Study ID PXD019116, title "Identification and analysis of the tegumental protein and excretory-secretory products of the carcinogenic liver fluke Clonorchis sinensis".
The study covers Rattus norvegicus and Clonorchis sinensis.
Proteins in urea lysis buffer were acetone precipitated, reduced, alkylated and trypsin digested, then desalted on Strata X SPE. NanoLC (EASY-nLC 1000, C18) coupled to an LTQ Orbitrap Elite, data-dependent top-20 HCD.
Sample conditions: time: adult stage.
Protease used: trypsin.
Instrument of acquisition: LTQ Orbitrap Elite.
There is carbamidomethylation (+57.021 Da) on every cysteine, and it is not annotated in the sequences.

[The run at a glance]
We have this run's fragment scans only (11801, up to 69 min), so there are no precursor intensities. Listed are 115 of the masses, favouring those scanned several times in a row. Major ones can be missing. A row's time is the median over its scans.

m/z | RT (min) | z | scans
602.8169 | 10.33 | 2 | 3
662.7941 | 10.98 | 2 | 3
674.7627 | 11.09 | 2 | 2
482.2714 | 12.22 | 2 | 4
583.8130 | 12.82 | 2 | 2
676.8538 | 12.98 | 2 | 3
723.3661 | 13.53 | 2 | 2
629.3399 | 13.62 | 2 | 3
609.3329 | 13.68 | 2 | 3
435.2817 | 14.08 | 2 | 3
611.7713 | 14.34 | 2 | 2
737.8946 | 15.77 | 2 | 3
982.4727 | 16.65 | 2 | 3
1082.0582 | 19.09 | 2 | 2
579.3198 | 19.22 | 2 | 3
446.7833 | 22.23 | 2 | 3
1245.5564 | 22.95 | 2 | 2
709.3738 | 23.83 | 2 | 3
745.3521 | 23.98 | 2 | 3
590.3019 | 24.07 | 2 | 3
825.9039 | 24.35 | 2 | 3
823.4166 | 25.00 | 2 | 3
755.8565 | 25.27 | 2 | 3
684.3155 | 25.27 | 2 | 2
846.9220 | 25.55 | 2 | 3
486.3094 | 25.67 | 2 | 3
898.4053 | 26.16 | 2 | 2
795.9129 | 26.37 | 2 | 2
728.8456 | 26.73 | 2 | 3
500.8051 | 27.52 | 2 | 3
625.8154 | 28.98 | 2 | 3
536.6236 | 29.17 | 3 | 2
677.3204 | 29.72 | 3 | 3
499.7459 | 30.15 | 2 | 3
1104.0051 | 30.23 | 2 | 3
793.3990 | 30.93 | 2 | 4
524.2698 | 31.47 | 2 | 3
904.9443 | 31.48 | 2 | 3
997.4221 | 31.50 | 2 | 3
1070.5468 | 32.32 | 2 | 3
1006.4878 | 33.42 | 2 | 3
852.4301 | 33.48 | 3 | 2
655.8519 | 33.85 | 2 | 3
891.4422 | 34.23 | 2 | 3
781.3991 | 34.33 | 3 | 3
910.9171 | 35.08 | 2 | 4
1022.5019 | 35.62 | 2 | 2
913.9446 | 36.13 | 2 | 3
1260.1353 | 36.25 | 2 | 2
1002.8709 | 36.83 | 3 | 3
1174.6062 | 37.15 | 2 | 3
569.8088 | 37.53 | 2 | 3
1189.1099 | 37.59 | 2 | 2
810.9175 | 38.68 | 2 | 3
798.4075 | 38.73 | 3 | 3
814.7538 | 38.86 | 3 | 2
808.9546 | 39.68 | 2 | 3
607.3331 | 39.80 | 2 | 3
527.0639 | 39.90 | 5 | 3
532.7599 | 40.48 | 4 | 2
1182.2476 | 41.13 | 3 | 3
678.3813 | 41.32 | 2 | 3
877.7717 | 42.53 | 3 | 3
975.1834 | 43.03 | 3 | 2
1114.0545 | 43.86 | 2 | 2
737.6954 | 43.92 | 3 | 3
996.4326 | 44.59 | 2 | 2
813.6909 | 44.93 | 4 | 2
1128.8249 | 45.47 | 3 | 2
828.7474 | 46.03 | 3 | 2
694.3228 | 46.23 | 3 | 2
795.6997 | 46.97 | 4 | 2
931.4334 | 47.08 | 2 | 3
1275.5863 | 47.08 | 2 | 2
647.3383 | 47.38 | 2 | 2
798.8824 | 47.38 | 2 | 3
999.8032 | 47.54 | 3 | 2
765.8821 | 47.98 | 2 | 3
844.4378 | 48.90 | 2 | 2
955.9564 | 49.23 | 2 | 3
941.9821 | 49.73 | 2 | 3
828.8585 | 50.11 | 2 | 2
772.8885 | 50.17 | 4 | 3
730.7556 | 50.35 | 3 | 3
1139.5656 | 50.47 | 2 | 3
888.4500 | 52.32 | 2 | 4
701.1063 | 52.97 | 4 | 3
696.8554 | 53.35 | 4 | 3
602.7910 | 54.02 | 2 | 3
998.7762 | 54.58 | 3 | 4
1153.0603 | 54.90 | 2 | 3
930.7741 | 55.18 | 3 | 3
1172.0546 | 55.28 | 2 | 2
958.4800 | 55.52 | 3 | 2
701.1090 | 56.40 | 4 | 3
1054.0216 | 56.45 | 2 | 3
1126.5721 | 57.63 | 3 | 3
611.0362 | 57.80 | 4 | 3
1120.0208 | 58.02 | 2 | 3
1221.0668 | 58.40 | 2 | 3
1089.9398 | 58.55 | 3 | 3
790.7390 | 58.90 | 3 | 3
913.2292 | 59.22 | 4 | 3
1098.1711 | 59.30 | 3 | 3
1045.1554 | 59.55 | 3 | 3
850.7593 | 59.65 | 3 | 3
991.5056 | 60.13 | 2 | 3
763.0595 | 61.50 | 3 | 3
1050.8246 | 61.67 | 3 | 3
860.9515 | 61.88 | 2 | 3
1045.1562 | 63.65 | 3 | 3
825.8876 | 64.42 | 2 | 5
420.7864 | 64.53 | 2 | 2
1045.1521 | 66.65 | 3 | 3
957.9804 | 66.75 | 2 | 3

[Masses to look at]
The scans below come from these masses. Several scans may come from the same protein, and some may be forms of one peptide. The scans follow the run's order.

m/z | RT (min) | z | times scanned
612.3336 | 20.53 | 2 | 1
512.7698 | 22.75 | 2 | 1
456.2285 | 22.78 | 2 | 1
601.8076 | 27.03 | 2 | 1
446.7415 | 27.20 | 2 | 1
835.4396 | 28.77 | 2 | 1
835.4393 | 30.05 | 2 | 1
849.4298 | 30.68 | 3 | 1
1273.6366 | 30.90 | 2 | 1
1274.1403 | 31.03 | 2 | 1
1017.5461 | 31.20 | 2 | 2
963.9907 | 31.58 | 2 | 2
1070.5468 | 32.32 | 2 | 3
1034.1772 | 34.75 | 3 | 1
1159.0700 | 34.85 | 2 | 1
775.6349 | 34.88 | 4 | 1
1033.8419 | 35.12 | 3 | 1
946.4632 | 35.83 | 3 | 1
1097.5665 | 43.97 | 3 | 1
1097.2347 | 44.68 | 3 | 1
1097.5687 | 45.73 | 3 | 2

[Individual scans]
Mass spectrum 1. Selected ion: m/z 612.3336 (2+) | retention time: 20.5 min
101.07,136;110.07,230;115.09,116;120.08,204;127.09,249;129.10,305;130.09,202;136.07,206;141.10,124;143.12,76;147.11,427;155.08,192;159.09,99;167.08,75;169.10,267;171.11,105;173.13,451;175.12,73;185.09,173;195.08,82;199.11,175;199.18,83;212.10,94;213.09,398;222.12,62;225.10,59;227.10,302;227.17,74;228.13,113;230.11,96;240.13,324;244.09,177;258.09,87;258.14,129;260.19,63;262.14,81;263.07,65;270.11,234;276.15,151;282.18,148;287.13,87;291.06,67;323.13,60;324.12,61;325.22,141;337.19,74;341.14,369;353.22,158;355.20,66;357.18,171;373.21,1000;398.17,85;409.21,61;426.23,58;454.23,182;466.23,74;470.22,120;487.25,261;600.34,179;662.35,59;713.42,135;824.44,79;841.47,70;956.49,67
Annotation: 147.11 [y1] | 276.15 [y2] | 373.21 [y3] | 487.25 [y4] | 600.34 [y5] | 713.42 [y6] | 841.47 [y7] | 956.49 [y8] | 171.11 [b2] | 129.10 [y1-H2O] | 130.09 [y1-NH3] | 258.14 [y2-H2O] | 355.20 [y3-H2O] | 470.22 [y4-NH3] | 824.44 [y7-NH3] | 143.12 [a2] | 270.11 [int. GPD] | 341.14 [int. PDQ] | 357.18 [int. DQL] | 398.17 [int. GPDQ] | 454.23 [int. PDQL] | 101.07 [imm. Q]
Interpretation: LGPDQLLNPEK
Match confidence: 99%

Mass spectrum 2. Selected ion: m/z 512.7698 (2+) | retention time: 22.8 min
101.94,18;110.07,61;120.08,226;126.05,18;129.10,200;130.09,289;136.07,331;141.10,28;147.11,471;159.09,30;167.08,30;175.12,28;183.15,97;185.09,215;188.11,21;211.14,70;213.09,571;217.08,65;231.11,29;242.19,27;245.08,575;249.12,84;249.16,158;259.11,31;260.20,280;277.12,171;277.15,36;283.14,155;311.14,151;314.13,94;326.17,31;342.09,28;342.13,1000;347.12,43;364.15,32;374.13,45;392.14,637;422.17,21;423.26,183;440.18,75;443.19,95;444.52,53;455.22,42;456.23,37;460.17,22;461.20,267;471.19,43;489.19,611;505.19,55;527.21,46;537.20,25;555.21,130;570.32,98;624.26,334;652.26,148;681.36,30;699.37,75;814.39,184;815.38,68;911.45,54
Annotation: 147.11 [y1] | 260.20 [y2] | 423.26 [y3] | 570.32 [y4] | 699.37 [y5] | 814.39 [y6] | 911.45 [y7] | 456.23 [y7²⁺] | 211.14 [b2] | 326.17 [b3] | 129.10 [y1-H2O] | 130.09 [y1-NH3] | 277.15 [y4-NH3²⁺] | 681.36 [y5-H2O] | 183.15 [a2] | 342.13 [int. PDE] | 374.13 [int. DEF-H2O] | 392.14 [int. DEF] | 422.17 [int. EFY-H2O] | 440.18 [int. EFY] | 489.19 [int. PDEF] | 555.21 [int. DEFY] | 652.26 [int. PDEFY] | 120.08 [imm. F] | 136.07 [imm. Y]
Interpretation: IPDEFYIK
Match confidence: 99%

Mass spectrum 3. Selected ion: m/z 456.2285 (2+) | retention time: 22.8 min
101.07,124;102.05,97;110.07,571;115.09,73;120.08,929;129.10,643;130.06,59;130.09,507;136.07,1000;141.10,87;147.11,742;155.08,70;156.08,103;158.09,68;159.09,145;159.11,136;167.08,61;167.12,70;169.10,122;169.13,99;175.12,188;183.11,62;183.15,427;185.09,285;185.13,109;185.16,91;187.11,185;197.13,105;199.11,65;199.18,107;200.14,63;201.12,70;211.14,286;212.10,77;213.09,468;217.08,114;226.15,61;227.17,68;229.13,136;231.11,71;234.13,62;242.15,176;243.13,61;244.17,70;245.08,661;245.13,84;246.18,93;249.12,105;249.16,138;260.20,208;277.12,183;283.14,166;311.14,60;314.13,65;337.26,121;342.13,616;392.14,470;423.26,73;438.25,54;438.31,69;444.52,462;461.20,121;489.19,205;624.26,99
Relative to scan 2, this peptide measures about 113.08 Da lighter. The peaks in common include scan 2's y1, y2 and y3. Shifted by that mass: that scan's b3 to 213.09 (b2 here).
Annotation: 147.11 [y1] | 260.20 [y2] | 423.26 [y3] | 213.09 [b2] | 342.13 [b3] | 489.19 [b4] | 129.10 [y1-H2O] | 130.09 [y1-NH3] | 185.09 [a2] | 314.13 [a3] | 461.20 [a4] | 392.14 [int. DEF] | 102.05 [imm. E] | 120.08 [imm. F] | 136.07 [imm. Y]
Interpretation: PDEFYIK
Match confidence: 90%

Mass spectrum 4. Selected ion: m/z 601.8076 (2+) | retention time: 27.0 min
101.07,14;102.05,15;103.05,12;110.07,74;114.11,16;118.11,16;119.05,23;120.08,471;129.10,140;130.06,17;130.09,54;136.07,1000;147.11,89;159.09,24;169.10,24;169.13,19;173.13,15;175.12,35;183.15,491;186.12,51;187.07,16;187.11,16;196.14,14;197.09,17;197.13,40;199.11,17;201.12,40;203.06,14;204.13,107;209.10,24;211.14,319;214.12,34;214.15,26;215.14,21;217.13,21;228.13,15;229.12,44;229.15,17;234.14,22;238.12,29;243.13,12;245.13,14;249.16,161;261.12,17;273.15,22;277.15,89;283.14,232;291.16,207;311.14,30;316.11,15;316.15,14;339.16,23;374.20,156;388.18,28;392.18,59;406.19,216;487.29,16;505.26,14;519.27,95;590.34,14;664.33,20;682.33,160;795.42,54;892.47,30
Annotation: 147.11 [y1] | 204.13 [y2] | 291.16 [y3] | 406.19 [y4] | 519.27 [y5] | 682.33 [y6] | 795.42 [y7] | 892.47 [y8] | 311.14 [b2] | 129.10 [y1-H2O] | 130.09 [y1-NH3] | 186.12 [y2-H2O] | 187.11 [y2-NH3] | 273.15 [y3-H2O] | 388.18 [y4-H2O] | 664.33 [y6-H2O] | 283.14 [a2] | 183.15 [int. PI-CO] | 201.12 [int. ID-CO] | 203.06 [int. DS] | 211.14 [int. PI] | 217.13 [int. FP-CO] | 229.12 [int. ID] | 245.13 [int. FP] | 249.16 [int. IY-CO] | 277.15 [int. IY] | 316.15 [int. IDS] | 374.20 [int. PIY] | 392.18 [int. YID] | 487.29 [int. PIYI] | 505.26 [int. IYID] | 120.08 [imm. F] | 136.07 [imm. Y]
Interpretation: YFPIYIDSGK
Match confidence: 99%

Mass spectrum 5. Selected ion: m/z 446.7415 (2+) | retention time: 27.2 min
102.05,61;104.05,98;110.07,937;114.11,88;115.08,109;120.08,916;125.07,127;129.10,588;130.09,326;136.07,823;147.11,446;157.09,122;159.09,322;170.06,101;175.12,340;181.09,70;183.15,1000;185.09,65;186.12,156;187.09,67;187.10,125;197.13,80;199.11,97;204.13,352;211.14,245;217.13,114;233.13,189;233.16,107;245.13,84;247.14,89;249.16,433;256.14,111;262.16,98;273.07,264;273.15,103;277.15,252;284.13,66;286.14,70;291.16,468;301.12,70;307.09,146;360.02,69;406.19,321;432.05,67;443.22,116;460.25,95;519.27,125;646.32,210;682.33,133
Relative to scan 4, the neutral mass is about 310.13 Da lighter. Shared peaks include scan 4's y1, y2, y3, y4 and y5.
Annotation: 147.11 [y1] | 204.13 [y2] | 291.16 [y3] | 406.19 [y4] | 519.27 [y5] | 211.14 [b2] | 129.10 [y1-H2O] | 130.09 [y1-NH3] | 186.12 [y2-H2O] | 187.10 [y2-NH3] | 273.15 [y3-H2O] | 183.15 [a2] | 136.07 [imm. Y]
Interpretation: PIYIDSGK
Match confidence: 99%

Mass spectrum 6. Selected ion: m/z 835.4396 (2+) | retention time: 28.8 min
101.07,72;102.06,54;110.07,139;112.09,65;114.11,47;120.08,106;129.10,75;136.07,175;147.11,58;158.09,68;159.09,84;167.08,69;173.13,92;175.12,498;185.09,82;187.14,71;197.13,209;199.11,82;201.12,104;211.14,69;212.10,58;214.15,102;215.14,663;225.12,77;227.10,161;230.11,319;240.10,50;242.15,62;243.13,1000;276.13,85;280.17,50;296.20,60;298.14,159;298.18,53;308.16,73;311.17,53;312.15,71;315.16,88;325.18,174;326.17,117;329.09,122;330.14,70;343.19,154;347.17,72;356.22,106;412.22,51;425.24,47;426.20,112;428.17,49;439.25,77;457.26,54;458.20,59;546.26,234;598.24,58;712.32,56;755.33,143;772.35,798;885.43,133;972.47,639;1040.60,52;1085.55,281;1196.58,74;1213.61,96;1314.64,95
Annotation: 175.12 [y1] | 347.17 [y3] | 546.26 [y5] | 772.35 [y7] | 885.43 [y8] | 972.47 [y9] | 1085.55 [y10] | 1213.61 [y11] | 1314.64 [y12] | 243.13 [b2] | 356.22 [b3] | 457.26 [b4] | 158.09 [y1-NH3] | 330.14 [y3-NH3] | 458.20 [y4-NH3] | 755.33 [y7-NH3] | 1196.58 [y11-NH3] | 225.12 [b2-H2O] | 439.25 [b4-H2O] | 215.14 [a2] | 173.13 [int. IS-CO] | 199.11 [int. PE-CO] | 201.12 [int. IS] | 211.14 [int. IP] | 212.10 [int. TQ-H2O] | 214.15 [int. QI-CO] | 227.10 [int. PE] | 230.11 [int. TQ] | 242.15 [int. QI] | 280.17 [int. SIP-H2O] | 298.14 [int. PEA] | 298.18 [int. SIP] | 325.18 [int. LTQ-H2O] | 343.19 [int. LTQ] | 426.20 [int. PEAQ] | 598.24 [int. PEAQGD] | 101.07 [imm. Q] | 102.06 [imm. E] | 112.09 [imm. R-NH3]
Interpretation: LELTQISIPEAQGDR
Match confidence: 99%

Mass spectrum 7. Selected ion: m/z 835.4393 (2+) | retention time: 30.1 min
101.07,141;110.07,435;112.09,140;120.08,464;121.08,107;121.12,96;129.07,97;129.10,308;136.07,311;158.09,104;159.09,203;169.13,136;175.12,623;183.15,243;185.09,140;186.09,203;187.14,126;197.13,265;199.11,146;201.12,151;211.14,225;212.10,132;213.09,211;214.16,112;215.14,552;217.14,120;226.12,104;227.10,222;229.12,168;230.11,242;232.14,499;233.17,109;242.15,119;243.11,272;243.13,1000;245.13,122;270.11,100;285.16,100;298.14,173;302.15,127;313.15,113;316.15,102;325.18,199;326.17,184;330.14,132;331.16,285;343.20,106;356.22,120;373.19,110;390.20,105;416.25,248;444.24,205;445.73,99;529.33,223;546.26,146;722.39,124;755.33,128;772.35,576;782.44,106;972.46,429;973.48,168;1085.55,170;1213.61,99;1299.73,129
The same precursor as scan 6. Recurring here: that scan's b2, b3, y1, y5, y7, y9, y10 and y11.
Annotation: 175.12 [y1] | 546.26 [y5] | 772.35 [y7] | 972.46 [y9] | 1085.55 [y10] | 1213.61 [y11] | 243.13 [b2] | 356.22 [b3] | 158.09 [y1-NH3] | 330.14 [y3-NH3] | 755.33 [y7-NH3] | 215.14 [a2] | 298.14 [int. PEA] | 101.07 [imm. Q] | 112.09 [imm. R-NH3]
Interpretation: LELTQISIPEAQGDR
Match confidence: 99%

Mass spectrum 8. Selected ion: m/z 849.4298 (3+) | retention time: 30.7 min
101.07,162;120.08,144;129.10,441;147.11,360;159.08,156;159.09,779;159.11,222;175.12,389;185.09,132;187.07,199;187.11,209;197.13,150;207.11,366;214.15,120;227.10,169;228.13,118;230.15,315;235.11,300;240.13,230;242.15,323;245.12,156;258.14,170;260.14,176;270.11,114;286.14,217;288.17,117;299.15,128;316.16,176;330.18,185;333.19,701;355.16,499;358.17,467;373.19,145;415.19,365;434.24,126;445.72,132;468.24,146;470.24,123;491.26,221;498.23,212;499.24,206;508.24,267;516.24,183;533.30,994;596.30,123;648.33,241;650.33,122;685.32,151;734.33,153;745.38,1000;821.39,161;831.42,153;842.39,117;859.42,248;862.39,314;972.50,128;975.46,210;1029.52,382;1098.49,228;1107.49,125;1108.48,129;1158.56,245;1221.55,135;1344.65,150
Annotation: 175.12 [y1] | 533.30 [y5] | 648.33 [y6] | 745.38 [y7] | 373.19 [y7²⁺] | 859.42 [y8] | 972.50 [y9] | 1029.52 [y10] | 1158.56 [y11] | 1344.65 [y13] | 230.15 [b2] | 508.24 [b4] | 734.33 [b6] | 862.39 [b7] | 975.46 [b8] | 245.12 [y2-NH3] | 842.39 [y8-NH3] | 270.11 [int. PDG] | 286.14 [int. VEG] | 355.16 [int. PEQ] | 468.24 [int. PEQI] | 596.30 [int. PEQIQ] | 101.07 [imm. Q]
Interpretation: TKYDPEQIQVSVEGLNPDGTLSR
Match confidence: 99%

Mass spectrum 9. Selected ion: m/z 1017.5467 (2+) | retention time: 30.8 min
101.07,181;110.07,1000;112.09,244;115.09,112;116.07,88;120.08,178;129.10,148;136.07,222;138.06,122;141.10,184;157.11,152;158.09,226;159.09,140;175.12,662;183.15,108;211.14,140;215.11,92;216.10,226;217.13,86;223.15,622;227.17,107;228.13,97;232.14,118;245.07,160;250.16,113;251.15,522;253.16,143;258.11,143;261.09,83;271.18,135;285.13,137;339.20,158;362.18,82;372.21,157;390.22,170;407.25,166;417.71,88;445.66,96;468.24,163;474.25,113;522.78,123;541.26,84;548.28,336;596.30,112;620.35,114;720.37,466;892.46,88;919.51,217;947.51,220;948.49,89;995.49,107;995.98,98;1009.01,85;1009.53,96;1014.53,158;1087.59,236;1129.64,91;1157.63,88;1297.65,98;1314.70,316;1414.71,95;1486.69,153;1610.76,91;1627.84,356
Annotation: 175.12 [y1] | 232.14 [y2] | 620.35 [y5] | 1087.59 [y9] | 1314.70 [y11] | 1627.84 [y14] | 892.46 [y15²⁺] | 251.15 [b2] | 407.25 [b3] | 720.37 [b6] | 947.51 [b8] | 474.25 [b8²⁺] | 522.78 [b9²⁺] | 1157.63 [b10] | 1414.71 [b12] | 157.11 [y1-H2O] | 158.09 [y1-NH3] | 215.11 [y2-NH3] | 362.18 [y3-NH3] | 390.22 [b3-NH3] | 223.15 [a2] | 919.51 [a8] | 1129.64 [a10] | 1009.01 [precursor-NH3²⁺] | 183.15 [int. LP-CO] | 211.14 [int. LP] | 228.13 [int. NL] | 258.11 [int. QE] | 339.20 [int. PLQ] | 468.24 [int. PLQE] | 541.26 [int. PTDNL] | 596.30 [int. PLQEQ] | 101.07 [imm. Q] | 110.07 [imm. H] | 112.09 [imm. R-NH3] | 120.08 [imm. F]
Interpretation: HLRPTDNLPLQEQLFGR
Match confidence: 99%

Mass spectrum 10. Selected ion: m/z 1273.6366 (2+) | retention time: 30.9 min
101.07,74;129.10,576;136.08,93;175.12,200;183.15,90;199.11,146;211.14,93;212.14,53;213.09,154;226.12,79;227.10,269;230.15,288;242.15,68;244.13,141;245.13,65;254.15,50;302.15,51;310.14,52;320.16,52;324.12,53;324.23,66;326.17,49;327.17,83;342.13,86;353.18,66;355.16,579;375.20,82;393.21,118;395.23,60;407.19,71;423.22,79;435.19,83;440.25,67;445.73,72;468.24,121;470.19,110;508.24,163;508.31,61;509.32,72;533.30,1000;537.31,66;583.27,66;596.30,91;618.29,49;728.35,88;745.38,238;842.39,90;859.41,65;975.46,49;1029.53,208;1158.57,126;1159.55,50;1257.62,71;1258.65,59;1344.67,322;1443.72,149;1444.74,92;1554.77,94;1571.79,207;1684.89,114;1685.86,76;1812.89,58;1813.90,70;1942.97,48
Same neutral mass as scan 8, in a different charge state and at about the same time. Shared peaks include that scan's b8, y1, y5, y7, y8, y10, y11 and y13.
Annotation: 175.12 [y1] | 533.30 [y5] | 745.38 [y7] | 859.41 [y8] | 1029.53 [y10] | 1158.57 [y11] | 1257.62 [y12] | 1344.67 [y13] | 1443.72 [y14] | 1571.79 [y15] | 1684.89 [y16] | 230.15 [b2] | 393.21 [b3] | 508.24 [b4] | 975.46 [b8] | 245.13 [y2-NH3] | 728.35 [y7-NH3] | 842.39 [y8-NH3] | 1554.77 [y15-NH3] | 212.14 [b2-H2O] | 375.20 [b3-H2O] | 199.11 [int. PE-CO] | 213.09 [int. DP] | 227.10 [int. PE] | 242.15 [int. QI] | 342.13 [int. DPE] | 355.16 [int. PEQ] | 407.19 [int. KYD] | 470.19 [int. DPEQ] | 596.30 [int. PEQIQ] | 101.07 [imm. Q] | 136.08 [imm. Y]
Interpretation: TKYDPEQIQVSVEGLNPDGTLSR
Match confidence: 99%

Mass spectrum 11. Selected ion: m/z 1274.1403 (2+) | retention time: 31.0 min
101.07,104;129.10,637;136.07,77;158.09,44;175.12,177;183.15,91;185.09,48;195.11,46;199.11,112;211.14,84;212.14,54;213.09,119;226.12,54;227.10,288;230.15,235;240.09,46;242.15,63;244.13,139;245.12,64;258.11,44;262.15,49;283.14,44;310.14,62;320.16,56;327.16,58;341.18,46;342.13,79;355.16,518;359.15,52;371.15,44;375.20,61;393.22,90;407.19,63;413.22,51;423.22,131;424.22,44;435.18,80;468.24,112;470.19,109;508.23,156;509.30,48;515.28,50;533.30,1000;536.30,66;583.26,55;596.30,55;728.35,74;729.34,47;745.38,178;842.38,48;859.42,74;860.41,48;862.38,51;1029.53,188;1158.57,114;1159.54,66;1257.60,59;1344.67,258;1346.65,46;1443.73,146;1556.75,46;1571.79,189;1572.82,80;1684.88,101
Annotation: 175.12 [y1] | 262.15 [y2] | 533.30 [y5] | 745.38 [y7] | 859.42 [y8] | 1029.53 [y10] | 1158.57 [y11] | 1344.67 [y13] | 1443.73 [y14] | 1571.79 [y15] | 1684.88 [y16] | 230.15 [b2] | 393.22 [b3] | 508.23 [b4] | 862.38 [b7] | 158.09 [y1-NH3] | 245.12 [y2-NH3] | 515.28 [y5-H2O] | 728.35 [y7-NH3] | 842.38 [y8-NH3] | 212.14 [b2-H2O] | 375.20 [b3-H2O] | 1556.75 [b14-H2O] | 185.09 [int. DP-CO] | 199.11 [int. PE-CO] | 213.09 [int. DP] | 227.10 [int. PE] | 240.09 [int. EQ-H2O] | 242.15 [int. QI] | 258.11 [int. EQ] | 342.13 [int. DPE] | 355.16 [int. PEQ] | 371.15 [int. PDGT] | 407.19 [int. KYD] | 468.24 [int. PEQI] | 470.19 [int. DPEQ] | 101.07 [imm. Q] | 136.07 [imm. Y]
Interpretation: TKYDPEQIQVSVEGLNPDGTLSR with an M+1 precursor
Match confidence: 99%

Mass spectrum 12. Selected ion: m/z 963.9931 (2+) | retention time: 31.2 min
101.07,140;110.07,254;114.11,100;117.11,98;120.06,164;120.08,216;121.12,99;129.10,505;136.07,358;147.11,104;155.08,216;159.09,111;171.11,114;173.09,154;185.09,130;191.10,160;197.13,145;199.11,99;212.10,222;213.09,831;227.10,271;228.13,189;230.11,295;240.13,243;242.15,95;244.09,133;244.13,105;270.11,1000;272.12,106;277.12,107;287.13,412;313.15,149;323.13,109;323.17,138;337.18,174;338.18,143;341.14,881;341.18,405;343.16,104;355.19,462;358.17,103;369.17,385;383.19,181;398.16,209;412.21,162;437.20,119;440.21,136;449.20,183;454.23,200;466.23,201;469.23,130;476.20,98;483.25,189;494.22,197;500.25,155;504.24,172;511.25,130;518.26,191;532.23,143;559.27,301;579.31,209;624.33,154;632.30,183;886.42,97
Annotation: 120.06 [y1] | 191.10 [y2] | 559.27 [y6] | 171.11 [b2] | 383.19 [b4] | 511.25 [b5] | 624.33 [b6] | 173.09 [y2-H2O] | 494.22 [b5-NH3] | 355.19 [a4] | 483.25 [a5] | 101.07 [imm. Q] | 136.07 [imm. Y]
Interpretation: LGPDQLLNPEKYPDGVAT
Match confidence: 80%

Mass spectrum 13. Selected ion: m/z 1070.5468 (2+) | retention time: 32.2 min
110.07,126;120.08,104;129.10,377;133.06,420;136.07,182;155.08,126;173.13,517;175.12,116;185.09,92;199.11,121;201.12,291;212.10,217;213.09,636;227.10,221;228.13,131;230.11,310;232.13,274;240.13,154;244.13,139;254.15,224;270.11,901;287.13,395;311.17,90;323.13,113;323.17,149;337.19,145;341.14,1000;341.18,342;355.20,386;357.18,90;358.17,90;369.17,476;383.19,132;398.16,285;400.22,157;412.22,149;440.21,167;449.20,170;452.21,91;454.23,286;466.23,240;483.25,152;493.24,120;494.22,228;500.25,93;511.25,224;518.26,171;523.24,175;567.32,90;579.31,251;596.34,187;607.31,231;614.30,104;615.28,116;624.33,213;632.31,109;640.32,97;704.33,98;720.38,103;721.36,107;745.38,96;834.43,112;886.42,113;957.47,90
Annotation: 133.06 [y1] | 232.13 [y2] | 383.19 [b4] | 511.25 [b5] | 624.33 [b6] | 493.24 [b5-H2O] | 494.22 [b5-NH3] | 607.31 [b6-NH3] | 720.38 [b7-NH3] | 834.43 [b8-NH3] | 355.20 [a4] | 483.25 [a5] | 596.34 [a6] | 136.07 [imm. Y]
Interpretation: LGPDQLLNPEKYPDGVATVN
Match confidence: 85%

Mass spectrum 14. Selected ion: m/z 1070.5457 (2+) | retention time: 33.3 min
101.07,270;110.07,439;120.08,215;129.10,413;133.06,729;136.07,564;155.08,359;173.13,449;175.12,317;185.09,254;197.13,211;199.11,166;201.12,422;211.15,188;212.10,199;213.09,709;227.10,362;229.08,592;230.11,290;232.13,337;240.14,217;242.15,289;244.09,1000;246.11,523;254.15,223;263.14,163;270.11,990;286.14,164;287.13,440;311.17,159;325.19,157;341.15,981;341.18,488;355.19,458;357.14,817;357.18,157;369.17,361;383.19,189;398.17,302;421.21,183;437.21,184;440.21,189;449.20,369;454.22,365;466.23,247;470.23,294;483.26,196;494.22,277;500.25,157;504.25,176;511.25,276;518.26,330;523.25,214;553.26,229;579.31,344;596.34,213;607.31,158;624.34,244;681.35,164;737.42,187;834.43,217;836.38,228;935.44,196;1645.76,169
The same precursor as scan 13. Recurring here: that scan's b4, b5, b6, y1 and y2.
Annotation: 133.06 [y1] | 232.13 [y2] | 935.44 [y9] | 383.19 [b4] | 511.25 [b5] | 624.34 [b6] | 737.42 [b7] | 494.22 [b5-NH3] | 607.31 [b6-NH3] | 834.43 [b8-NH3] | 483.26 [a5] | 101.07 [imm. Q] | 136.07 [imm. Y]
Interpretation: LGPDQLLNPEKYPDGVATVN
Match confidence: 90%

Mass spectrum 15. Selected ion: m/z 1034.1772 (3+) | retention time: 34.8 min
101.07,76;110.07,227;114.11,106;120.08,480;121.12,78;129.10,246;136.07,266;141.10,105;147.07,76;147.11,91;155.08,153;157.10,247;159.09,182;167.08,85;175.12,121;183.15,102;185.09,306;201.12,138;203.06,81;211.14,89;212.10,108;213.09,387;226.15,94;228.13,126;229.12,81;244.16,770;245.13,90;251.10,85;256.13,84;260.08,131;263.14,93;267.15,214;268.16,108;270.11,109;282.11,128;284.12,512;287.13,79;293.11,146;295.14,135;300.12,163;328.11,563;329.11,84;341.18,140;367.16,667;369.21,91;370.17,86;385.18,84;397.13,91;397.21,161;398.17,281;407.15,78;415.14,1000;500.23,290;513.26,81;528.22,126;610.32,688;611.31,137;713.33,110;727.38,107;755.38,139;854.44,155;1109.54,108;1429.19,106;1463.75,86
Annotation: 147.11 [y1] | 244.16 [y2] | 513.26 [y5] | 610.32 [y6] | 1463.75 [y13] | 185.09 [b2] | 300.12 [b3] | 415.14 [b4] | 528.22 [b5] | 129.10 [y1-H2O] | 226.15 [y2-H2O] | 341.18 [y3-H2O] | 167.08 [b2-H2O] | 282.11 [b3-H2O] | 397.13 [b4-H2O] | 157.10 [a2] | 500.23 [a5] | 270.11 [int. GPD] | 284.12 [int. PAD] | 328.11 [int. PDD] | 367.16 [int. PGPD] | 755.38 [int. PPFINW] | 120.08 [imm. F] | 159.09 [imm. W]
Interpretation: SPDDIPADIPDKKEDPPFINWVPGPDPK with an M+1 precursor
Match confidence: 80%
Next best: SPDDIPADIPDKKEDPPFIN[Deamidated]WVPGPDPK (5%)

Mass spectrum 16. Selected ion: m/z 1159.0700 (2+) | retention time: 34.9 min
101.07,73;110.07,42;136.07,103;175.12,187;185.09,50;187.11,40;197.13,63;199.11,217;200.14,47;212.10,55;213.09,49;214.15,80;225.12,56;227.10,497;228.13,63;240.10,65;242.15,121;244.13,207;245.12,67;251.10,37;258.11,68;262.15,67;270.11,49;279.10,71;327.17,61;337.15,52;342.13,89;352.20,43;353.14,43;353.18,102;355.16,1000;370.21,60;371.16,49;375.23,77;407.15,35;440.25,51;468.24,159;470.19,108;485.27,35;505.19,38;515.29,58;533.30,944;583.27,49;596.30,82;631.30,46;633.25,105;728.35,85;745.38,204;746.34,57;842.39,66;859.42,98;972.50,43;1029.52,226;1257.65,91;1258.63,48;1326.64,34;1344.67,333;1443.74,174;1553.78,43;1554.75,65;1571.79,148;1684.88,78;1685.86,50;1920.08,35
Compared with scan 10, this peptide measures about 229.13 Da lighter. Shared peaks include that scan's y7, y8, y10, y12, y13, y14, y15 and y16. Moved by the same mass: that scan's b8 to 746.34 (b6 here).
Annotation: 175.12 [y1] | 262.15 [y2] | 375.23 [y3] | 533.30 [y5] | 745.38 [y7] | 859.42 [y8] | 972.50 [y9] | 1029.52 [y10] | 1257.65 [y12] | 1344.67 [y13] | 1443.74 [y14] | 1571.79 [y15] | 1684.88 [y16] | 279.10 [b2] | 505.19 [b4] | 633.25 [b5] | 746.34 [b6] | 245.12 [y2-NH3] | 515.29 [y5-H2O] | 631.30 [y6-NH3] | 728.35 [y7-NH3] | 842.39 [y8-NH3] | 1326.64 [y13-H2O] | 1553.78 [y15-H2O] | 1554.75 [b14-H2O] | 251.10 [a2] | 185.09 [int. DP-CO] | 187.11 [int. VS] | 199.11 [int. PE-CO] | 200.14 [int. QV-CO] | 212.10 [int. NP] | 213.09 [int. DP] | 214.15 [int. QI-CO] | 227.10 [int. PE] | 228.13 [int. QV] | 240.10 [int. EQ-H2O] | 242.15 [int. QI] | 258.11 [int. EQ] | 270.11 [int. PDG] | 337.15 [int. PEQ-H2O] | 342.13 [int. DPE] | 355.16 [int. PEQ] | 370.21 [int. QIQ] | 371.16 [int. PDGT] | 468.24 [int. PEQI] | 470.19 [int. DPEQ] | 596.30 [int. PEQIQ] | 101.07 [imm. Q] | 136.07 [imm. Y]
Interpretation: YDPEQIQVSVEGLNPDGTLSR
Match confidence: 99%

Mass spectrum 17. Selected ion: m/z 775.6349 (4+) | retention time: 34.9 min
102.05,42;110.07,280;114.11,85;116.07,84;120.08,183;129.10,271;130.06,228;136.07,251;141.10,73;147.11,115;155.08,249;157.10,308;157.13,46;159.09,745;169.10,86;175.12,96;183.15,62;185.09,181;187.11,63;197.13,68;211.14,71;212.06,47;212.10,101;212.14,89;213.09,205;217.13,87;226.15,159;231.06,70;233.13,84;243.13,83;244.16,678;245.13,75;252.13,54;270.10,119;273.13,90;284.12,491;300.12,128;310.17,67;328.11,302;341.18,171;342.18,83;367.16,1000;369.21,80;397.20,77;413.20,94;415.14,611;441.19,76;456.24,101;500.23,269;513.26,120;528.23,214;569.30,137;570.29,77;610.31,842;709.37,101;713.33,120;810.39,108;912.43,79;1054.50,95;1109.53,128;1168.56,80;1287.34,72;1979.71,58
Annotation: 147.11 [y1] | 244.16 [y2] | 456.24 [y4] | 513.26 [y5] | 610.31 [y6] | 709.37 [y7] | 185.09 [b2] | 300.12 [b3] | 415.14 [b4] | 528.23 [b5] | 129.10 [y1-H2O] | 226.15 [y2-H2O] | 341.18 [y3-H2O] | 157.10 [a2] | 500.23 [a5] | 141.10 [int. PA-CO] | 155.08 [int. PG] | 169.10 [int. PA] | 183.15 [int. IP-CO] | 197.13 [int. VP] | 211.14 [int. IP] | 213.09 [int. PD] | 217.13 [int. PF-CO] | 231.06 [int. DD] | 245.13 [int. PF] | 270.10 [int. GPD] | 284.12 [int. PAD] | 328.11 [int. PDD] | 342.18 [int. PPF] | 367.16 [int. PGPD] | 397.20 [int. DIPA] | 441.19 [int. PDDI] | 569.30 [int. PPFIN] | 102.05 [imm. E] | 120.08 [imm. F] | 159.09 [imm. W]
Interpretation: SPDDIPADIPDKKEDPPFINWVPGPDPK
Match confidence: 90%

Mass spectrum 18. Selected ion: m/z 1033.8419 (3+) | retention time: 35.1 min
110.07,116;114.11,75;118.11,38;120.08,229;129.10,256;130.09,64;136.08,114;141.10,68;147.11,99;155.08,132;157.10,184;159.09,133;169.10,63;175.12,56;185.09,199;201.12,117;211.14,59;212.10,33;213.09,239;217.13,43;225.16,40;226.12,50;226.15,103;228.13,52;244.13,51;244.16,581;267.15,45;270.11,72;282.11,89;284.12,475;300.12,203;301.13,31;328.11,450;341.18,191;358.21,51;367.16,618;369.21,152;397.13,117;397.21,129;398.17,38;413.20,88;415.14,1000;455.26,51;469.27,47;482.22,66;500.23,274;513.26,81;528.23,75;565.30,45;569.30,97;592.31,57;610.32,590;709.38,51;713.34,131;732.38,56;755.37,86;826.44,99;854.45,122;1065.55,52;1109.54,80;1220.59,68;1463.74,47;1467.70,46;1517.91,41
The same neutral mass as scan 17, in a different charge state and at about the same time. Shared peaks include that scan's b3, b4, b5, y1, y2, y5, y6 and y7.
Annotation: 147.11 [y1] | 244.16 [y2] | 513.26 [y5] | 610.32 [y6] | 709.38 [y7] | 732.38 [y13²⁺] | 185.09 [b2] | 300.12 [b3] | 415.14 [b4] | 528.23 [b5] | 129.10 [y1-H2O] | 130.09 [y1-NH3] | 226.15 [y2-H2O] | 341.18 [y3-H2O] | 592.31 [y6-H2O] | 282.11 [b3-H2O] | 397.13 [b4-H2O] | 157.10 [a2] | 500.23 [a5] | 141.10 [int. PA-CO] | 155.08 [int. PG] | 169.10 [int. PA] | 211.14 [int. IP] | 213.09 [int. PD] | 228.13 [int. IN] | 244.13 [int. DK] | 270.11 [int. GPD] | 284.12 [int. PAD] | 301.13 [int. NW] | 328.11 [int. PDD] | 358.21 [int. PFI] | 367.16 [int. PGPD] | 397.21 [int. DIPA] | 455.26 [int. PPFI] | 469.27 [int. PDKK] | 569.30 [int. PPFIN] | 713.34 [int. PDKKED] | 120.08 [imm. F] | 159.09 [imm. W]
Interpretation: SPDDIPADIPDKKEDPPFINWVPGPDPK
Match confidence: 90%

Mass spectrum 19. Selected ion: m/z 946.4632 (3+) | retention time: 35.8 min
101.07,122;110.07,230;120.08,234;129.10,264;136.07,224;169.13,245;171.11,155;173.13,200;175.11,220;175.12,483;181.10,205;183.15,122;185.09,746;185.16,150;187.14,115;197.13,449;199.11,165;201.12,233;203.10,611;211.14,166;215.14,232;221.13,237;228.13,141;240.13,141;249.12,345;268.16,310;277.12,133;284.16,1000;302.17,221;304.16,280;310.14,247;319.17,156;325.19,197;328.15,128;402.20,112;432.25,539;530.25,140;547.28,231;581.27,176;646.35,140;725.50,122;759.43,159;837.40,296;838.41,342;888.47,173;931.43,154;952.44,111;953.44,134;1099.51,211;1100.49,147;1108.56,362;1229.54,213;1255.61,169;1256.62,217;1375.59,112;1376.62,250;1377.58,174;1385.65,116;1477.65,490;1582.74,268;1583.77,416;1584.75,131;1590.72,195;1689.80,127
Annotation: 175.12 [y1] | 319.17 [y3] | 432.25 [y4] | 547.28 [y5] | 646.35 [y6] | 759.43 [y7] | 888.47 [y8] | 1108.56 [y10] | 201.12 [b2] | 530.25 [b5] | 931.43 [b9] | 1255.61 [b12] | 1582.74 [b15] | 173.13 [a2] | 310.14 [int. PTE-H2O] | 325.19 [int. PVQ] | 328.15 [int. PTE] | 402.20 [int. KDGT] | 101.07 [imm. Q] | 120.08 [imm. F] | 136.07 [imm. Y] | 1256.62 [b12 13C]
Interpretation: ISAEEKDGTPVQPTEFGYELVDISGR
Match confidence: 99%

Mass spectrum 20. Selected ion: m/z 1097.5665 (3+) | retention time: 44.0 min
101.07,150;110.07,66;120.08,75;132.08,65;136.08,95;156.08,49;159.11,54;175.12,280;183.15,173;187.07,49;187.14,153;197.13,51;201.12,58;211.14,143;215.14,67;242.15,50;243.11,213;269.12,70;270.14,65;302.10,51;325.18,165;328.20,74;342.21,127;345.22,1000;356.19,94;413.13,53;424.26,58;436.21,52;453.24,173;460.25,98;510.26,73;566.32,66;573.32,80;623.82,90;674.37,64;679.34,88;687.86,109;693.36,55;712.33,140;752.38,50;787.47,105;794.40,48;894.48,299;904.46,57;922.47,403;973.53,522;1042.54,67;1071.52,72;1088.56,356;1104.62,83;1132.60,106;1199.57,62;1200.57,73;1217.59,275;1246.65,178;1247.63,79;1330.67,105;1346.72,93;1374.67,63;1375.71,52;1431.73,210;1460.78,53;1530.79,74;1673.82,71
Annotation: 175.12 [y1] | 345.22 [y3] | 460.25 [y4] | 674.37 [y6] | 787.47 [y7] | 973.53 [y9] | 1088.56 [y10] | 1217.59 [y11] | 1330.67 [y12] | 1431.73 [y13] | 1530.79 [y14] | 712.33 [b8] | 922.47 [b10] | 510.26 [b11²⁺] | 1132.60 [b12] | 1246.65 [b13] | 623.82 [b13²⁺] | 687.86 [b14²⁺] | 328.20 [y3-NH3] | 1071.52 [y10-NH3] | 1200.57 [y11-NH3] | 269.12 [b4-H2O] | 904.46 [b10-H2O] | 679.34 [b14-NH3²⁺] | 101.07 [a2] | 894.48 [a10] | 183.15 [int. PI-CO] | 187.07 [int. AD] | 187.14 [int. TI-CO] | 197.13 [int. TI-H2O] | 201.12 [int. VT] | 211.14 [int. PI] | 215.14 [int. TI] | 242.15 [int. QL] | 243.11 [int. NQ] | 302.10 [int. EN[Deamidated]G] | 325.18 [int. PLN] | 356.19 [int. LNQ] | 424.26 [int. GRPI] | 453.24 [int. PLNQ] | 566.32 [int. PLNQL]
Interpretation: AGTGPDGRPIPLNQLADSVTIEN[Deamidated]GELTLDGLR
Match confidence: 99%

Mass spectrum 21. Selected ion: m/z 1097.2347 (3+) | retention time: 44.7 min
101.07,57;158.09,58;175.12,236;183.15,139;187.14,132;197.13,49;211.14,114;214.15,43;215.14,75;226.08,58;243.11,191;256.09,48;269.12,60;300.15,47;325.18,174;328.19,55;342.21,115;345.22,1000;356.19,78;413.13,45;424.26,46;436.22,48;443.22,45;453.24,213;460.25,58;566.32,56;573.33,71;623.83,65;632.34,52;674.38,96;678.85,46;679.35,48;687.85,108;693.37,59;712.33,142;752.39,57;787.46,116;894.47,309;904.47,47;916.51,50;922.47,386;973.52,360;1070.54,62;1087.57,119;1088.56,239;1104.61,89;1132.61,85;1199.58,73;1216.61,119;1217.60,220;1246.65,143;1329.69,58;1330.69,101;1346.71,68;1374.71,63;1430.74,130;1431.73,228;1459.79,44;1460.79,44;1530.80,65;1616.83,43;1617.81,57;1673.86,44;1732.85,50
Against scan 20, this peptide measures about 1.00 Da lighter. Recurring here: scan 20's b13²⁺, b14²⁺, y1, y3, y4, y6, y7 and y9. Moved by the same mass: scan 20's y10 to 1087.57, y11 to 1216.61, y12 to 1329.69, y13 to 1430.74.
Annotation: 175.12 [y1] | 345.22 [y3] | 460.25 [y4] | 573.33 [y5] | 674.38 [y6] | 787.46 [y7] | 916.51 [y8] | 973.52 [y9] | 1087.57 [y10] | 1216.61 [y11] | 1329.69 [y12] | 1430.74 [y13] | 1616.83 [y15] | 1530.80 [y29²⁺] | 712.33 [b8] | 922.47 [b10] | 1132.61 [b12] | 1246.65 [b13] | 623.83 [b13²⁺] | 1374.71 [b14] | 687.85 [b14²⁺] | 1673.86 [b17] | 158.09 [y1-NH3] | 328.19 [y3-NH3] | 443.22 [y4-NH3] | 1070.54 [y10-NH3] | 1199.58 [y11-NH3] | 269.12 [b4-H2O] | 904.47 [b10-H2O] | 678.85 [b14-H2O²⁺] | 679.35 [b14-NH3²⁺] | 101.07 [a2] | 894.47 [a10] | 1104.61 [a12] | 1346.71 [a14] | 183.15 [int. PI-CO] | 187.14 [int. TI-CO] | 197.13 [int. TI-H2O] | 211.14 [int. PI] | 215.14 [int. TI] | 243.11 [int. NQ] | 300.15 [int. LAD] | 325.18 [int. PLN] | 356.19 [int. LNQ] | 424.26 [int. GRPI] | 453.24 [int. PLNQ] | 566.32 [int. PLNQL]
Interpretation: AGTGPDGRPIPLNQLADSVTIENGELTLDGLR
Match confidence: 99%

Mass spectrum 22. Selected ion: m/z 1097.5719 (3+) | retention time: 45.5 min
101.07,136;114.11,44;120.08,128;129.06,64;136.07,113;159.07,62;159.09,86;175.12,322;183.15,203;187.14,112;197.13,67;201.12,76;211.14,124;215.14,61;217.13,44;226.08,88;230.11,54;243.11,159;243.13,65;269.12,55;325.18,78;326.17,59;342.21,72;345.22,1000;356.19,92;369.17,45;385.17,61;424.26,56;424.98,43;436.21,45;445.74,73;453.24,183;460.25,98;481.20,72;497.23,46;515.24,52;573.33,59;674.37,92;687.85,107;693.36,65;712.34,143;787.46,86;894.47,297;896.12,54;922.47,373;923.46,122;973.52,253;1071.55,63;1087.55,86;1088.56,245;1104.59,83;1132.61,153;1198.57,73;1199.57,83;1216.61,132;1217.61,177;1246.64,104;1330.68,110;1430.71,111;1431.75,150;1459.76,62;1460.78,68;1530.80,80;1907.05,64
Annotation: 175.12 [y1] | 345.22 [y3] | 460.25 [y4] | 573.33 [y5] | 674.37 [y6] | 787.46 [y7] | 973.52 [y9] | 1087.55 [y10] | 1216.61 [y11] | 1530.80 [y29²⁺] | 129.06 [b2] | 230.11 [b3] | 712.34 [b8] | 922.47 [b10] | 1132.61 [b12] | 1246.64 [b13] | 687.85 [b14²⁺] | 1199.57 [y11-NH3] | 269.12 [b4-H2O] | 481.20 [b6-H2O] | 101.07 [a2] | 894.47 [a10] | 159.07 [int. GT] | 183.15 [int. PI-CO] | 187.14 [int. TI-CO] | 197.13 [int. TI-H2O] | 201.12 [int. VT] | 211.14 [int. PI] | 215.14 [int. TI] | 243.11 [int. NQ] | 243.13 [int. IE] | 325.18 [int. PLN] | 356.19 [int. LNQ] | 453.24 [int. PLNQ] | 1088.56 [y10 13C] | 1217.61 [y11 13C]
Interpretation: AGTGPDGRPIPLNQLADSVTIENGELTLDGLR with an M+1 precursor
Match confidence: 80%
Next best: AGTGPDGRPIPLNQLADSVTIEN[Deamidated]GELTLDGLR (15%)

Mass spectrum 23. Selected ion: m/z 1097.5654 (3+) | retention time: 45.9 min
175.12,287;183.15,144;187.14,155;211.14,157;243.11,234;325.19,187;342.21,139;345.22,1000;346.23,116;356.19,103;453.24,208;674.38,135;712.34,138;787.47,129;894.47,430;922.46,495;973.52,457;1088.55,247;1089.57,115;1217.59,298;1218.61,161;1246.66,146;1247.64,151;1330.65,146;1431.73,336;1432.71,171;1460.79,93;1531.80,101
The same precursor as scan 20, but 2 min later. The peaks in common include that scan's b13, y1, y3, y6, y9, y10, y11 and y13.
Annotation: 175.12 [y1] | 345.22 [y3] | 674.38 [y6] | 973.52 [y9] | 1088.55 [y10] | 1217.59 [y11] | 1431.73 [y13] | 922.46 [b10] | 1246.66 [b13] | 894.47 [a10] | 183.15 [int. PI-CO] | 211.14 [int. PI] | 243.11 [int. NQ] | 325.19 [int. PLN] | 453.24 [int. PLNQ]
Interpretation: AGTGPDGRPIPLNQLADSVTIEN[Deamidated]GELTLDGLR
Match confidence: 90%

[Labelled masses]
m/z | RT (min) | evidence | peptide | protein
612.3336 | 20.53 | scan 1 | LGPDQLLNPEK | Basement membrane-specific heparan sulfate proteoglycan core protein (G7YN43)
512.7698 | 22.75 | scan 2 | IPDEFYIK | Basement membrane-specific heparan sulfate proteoglycan core protein (G7YN43)
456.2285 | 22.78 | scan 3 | PDEFYIK | Basement membrane-specific heparan sulfate proteoglycan core protein (G7YN43)
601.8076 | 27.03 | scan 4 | YFPIYIDSGK | Basement membrane-specific heparan sulfate proteoglycan core protein (G7YN43)
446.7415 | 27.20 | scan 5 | PIYIDSGK | Basement membrane-specific heparan sulfate proteoglycan core protein (G7YN43)
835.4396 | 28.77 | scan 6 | LELTQISIPEAQGDR | Basement membrane-specific heparan sulfate proteoglycan core protein (G7YN43)
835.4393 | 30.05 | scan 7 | LELTQISIPEAQGDR | Basement membrane-specific heparan sulfate proteoglycan core protein (G7YN43)
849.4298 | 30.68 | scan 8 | TKYDPEQIQVSVEGLNPDGTLSR | Basement membrane-specific heparan sulfate proteoglycan core protein (G7YN43)
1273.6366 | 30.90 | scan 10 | TKYDPEQIQVSVEGLNPDGTLSR | Basement membrane-specific heparan sulfate proteoglycan core protein (G7YN43)
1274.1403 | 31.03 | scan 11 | TKYDPEQIQVSVEGLNPDGTLSR with an M+1 precursor | Basement membrane-specific heparan sulfate proteoglycan core protein (G7YN43)
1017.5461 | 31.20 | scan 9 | HLRPTDNLPLQEQLFGR | Basement membrane-specific heparan sulfate proteoglycan core protein (G7YN43)
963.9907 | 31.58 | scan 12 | LGPDQLLNPEKYPDGVAT (uncertain) | Basement membrane-specific heparan sulfate proteoglycan core protein (G7YN43), if the peptide is right
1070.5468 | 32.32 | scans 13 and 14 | LGPDQLLNPEKYPDGVATVN | Basement membrane-specific heparan sulfate proteoglycan core protein (G7YN43)
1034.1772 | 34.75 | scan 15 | SPDDIPADIPDKKEDPPFINWVPGPDPK with an M+1 precursor (uncertain) | Basement membrane-specific heparan sulfate proteoglycan core protein (G7YN43)
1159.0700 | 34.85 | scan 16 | YDPEQIQVSVEGLNPDGTLSR | Basement membrane-specific heparan sulfate proteoglycan core protein (G7YN43)
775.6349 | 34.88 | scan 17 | SPDDIPADIPDKKEDPPFINWVPGPDPK | Basement membrane-specific heparan sulfate proteoglycan core protein (G7YN43)
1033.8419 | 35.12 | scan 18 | SPDDIPADIPDKKEDPPFINWVPGPDPK | Basement membrane-specific heparan sulfate proteoglycan core protein (G7YN43)
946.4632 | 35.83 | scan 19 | ISAEEKDGTPVQPTEFGYELVDISGR | Basement membrane-specific heparan sulfate proteoglycan core protein (G7YN43)
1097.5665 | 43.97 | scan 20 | AGTGPDGRPIPLNQLADSVTIEN[Deamidated]GELTLDGLR | Basement membrane-specific heparan sulfate proteoglycan core protein (G7YN43)
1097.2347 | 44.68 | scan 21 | AGTGPDGRPIPLNQLADSVTIENGELTLDGLR | Basement membrane-specific heparan sulfate proteoglycan core protein (G7YN43)
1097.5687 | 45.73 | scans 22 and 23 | AGTGPDGRPIPLNQLADSVTIEN[Deamidated]GELTLDGLR | Basement membrane-specific heparan sulfate proteoglycan core protein (G7YN43)

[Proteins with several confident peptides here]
- Scans 1, 2, 3, 4, 5, 6, 7, 8, 9, 10, 11, 13, 14, 15, 16, 17, 18, 19, 20, 21, 22 and 23: 13 peptides of Basement membrane-specific heparan sulfate proteoglycan core protein (CLF_102536, G7YN43). These scans cover residues 5104-5120, 5433-5455, 5486-5517, 5534-5553, 5563-5590, 5711-5720, 5808-5822, 5872-5879 and 6043-6068 of its 6814 residues. Scan 12 may belong here too.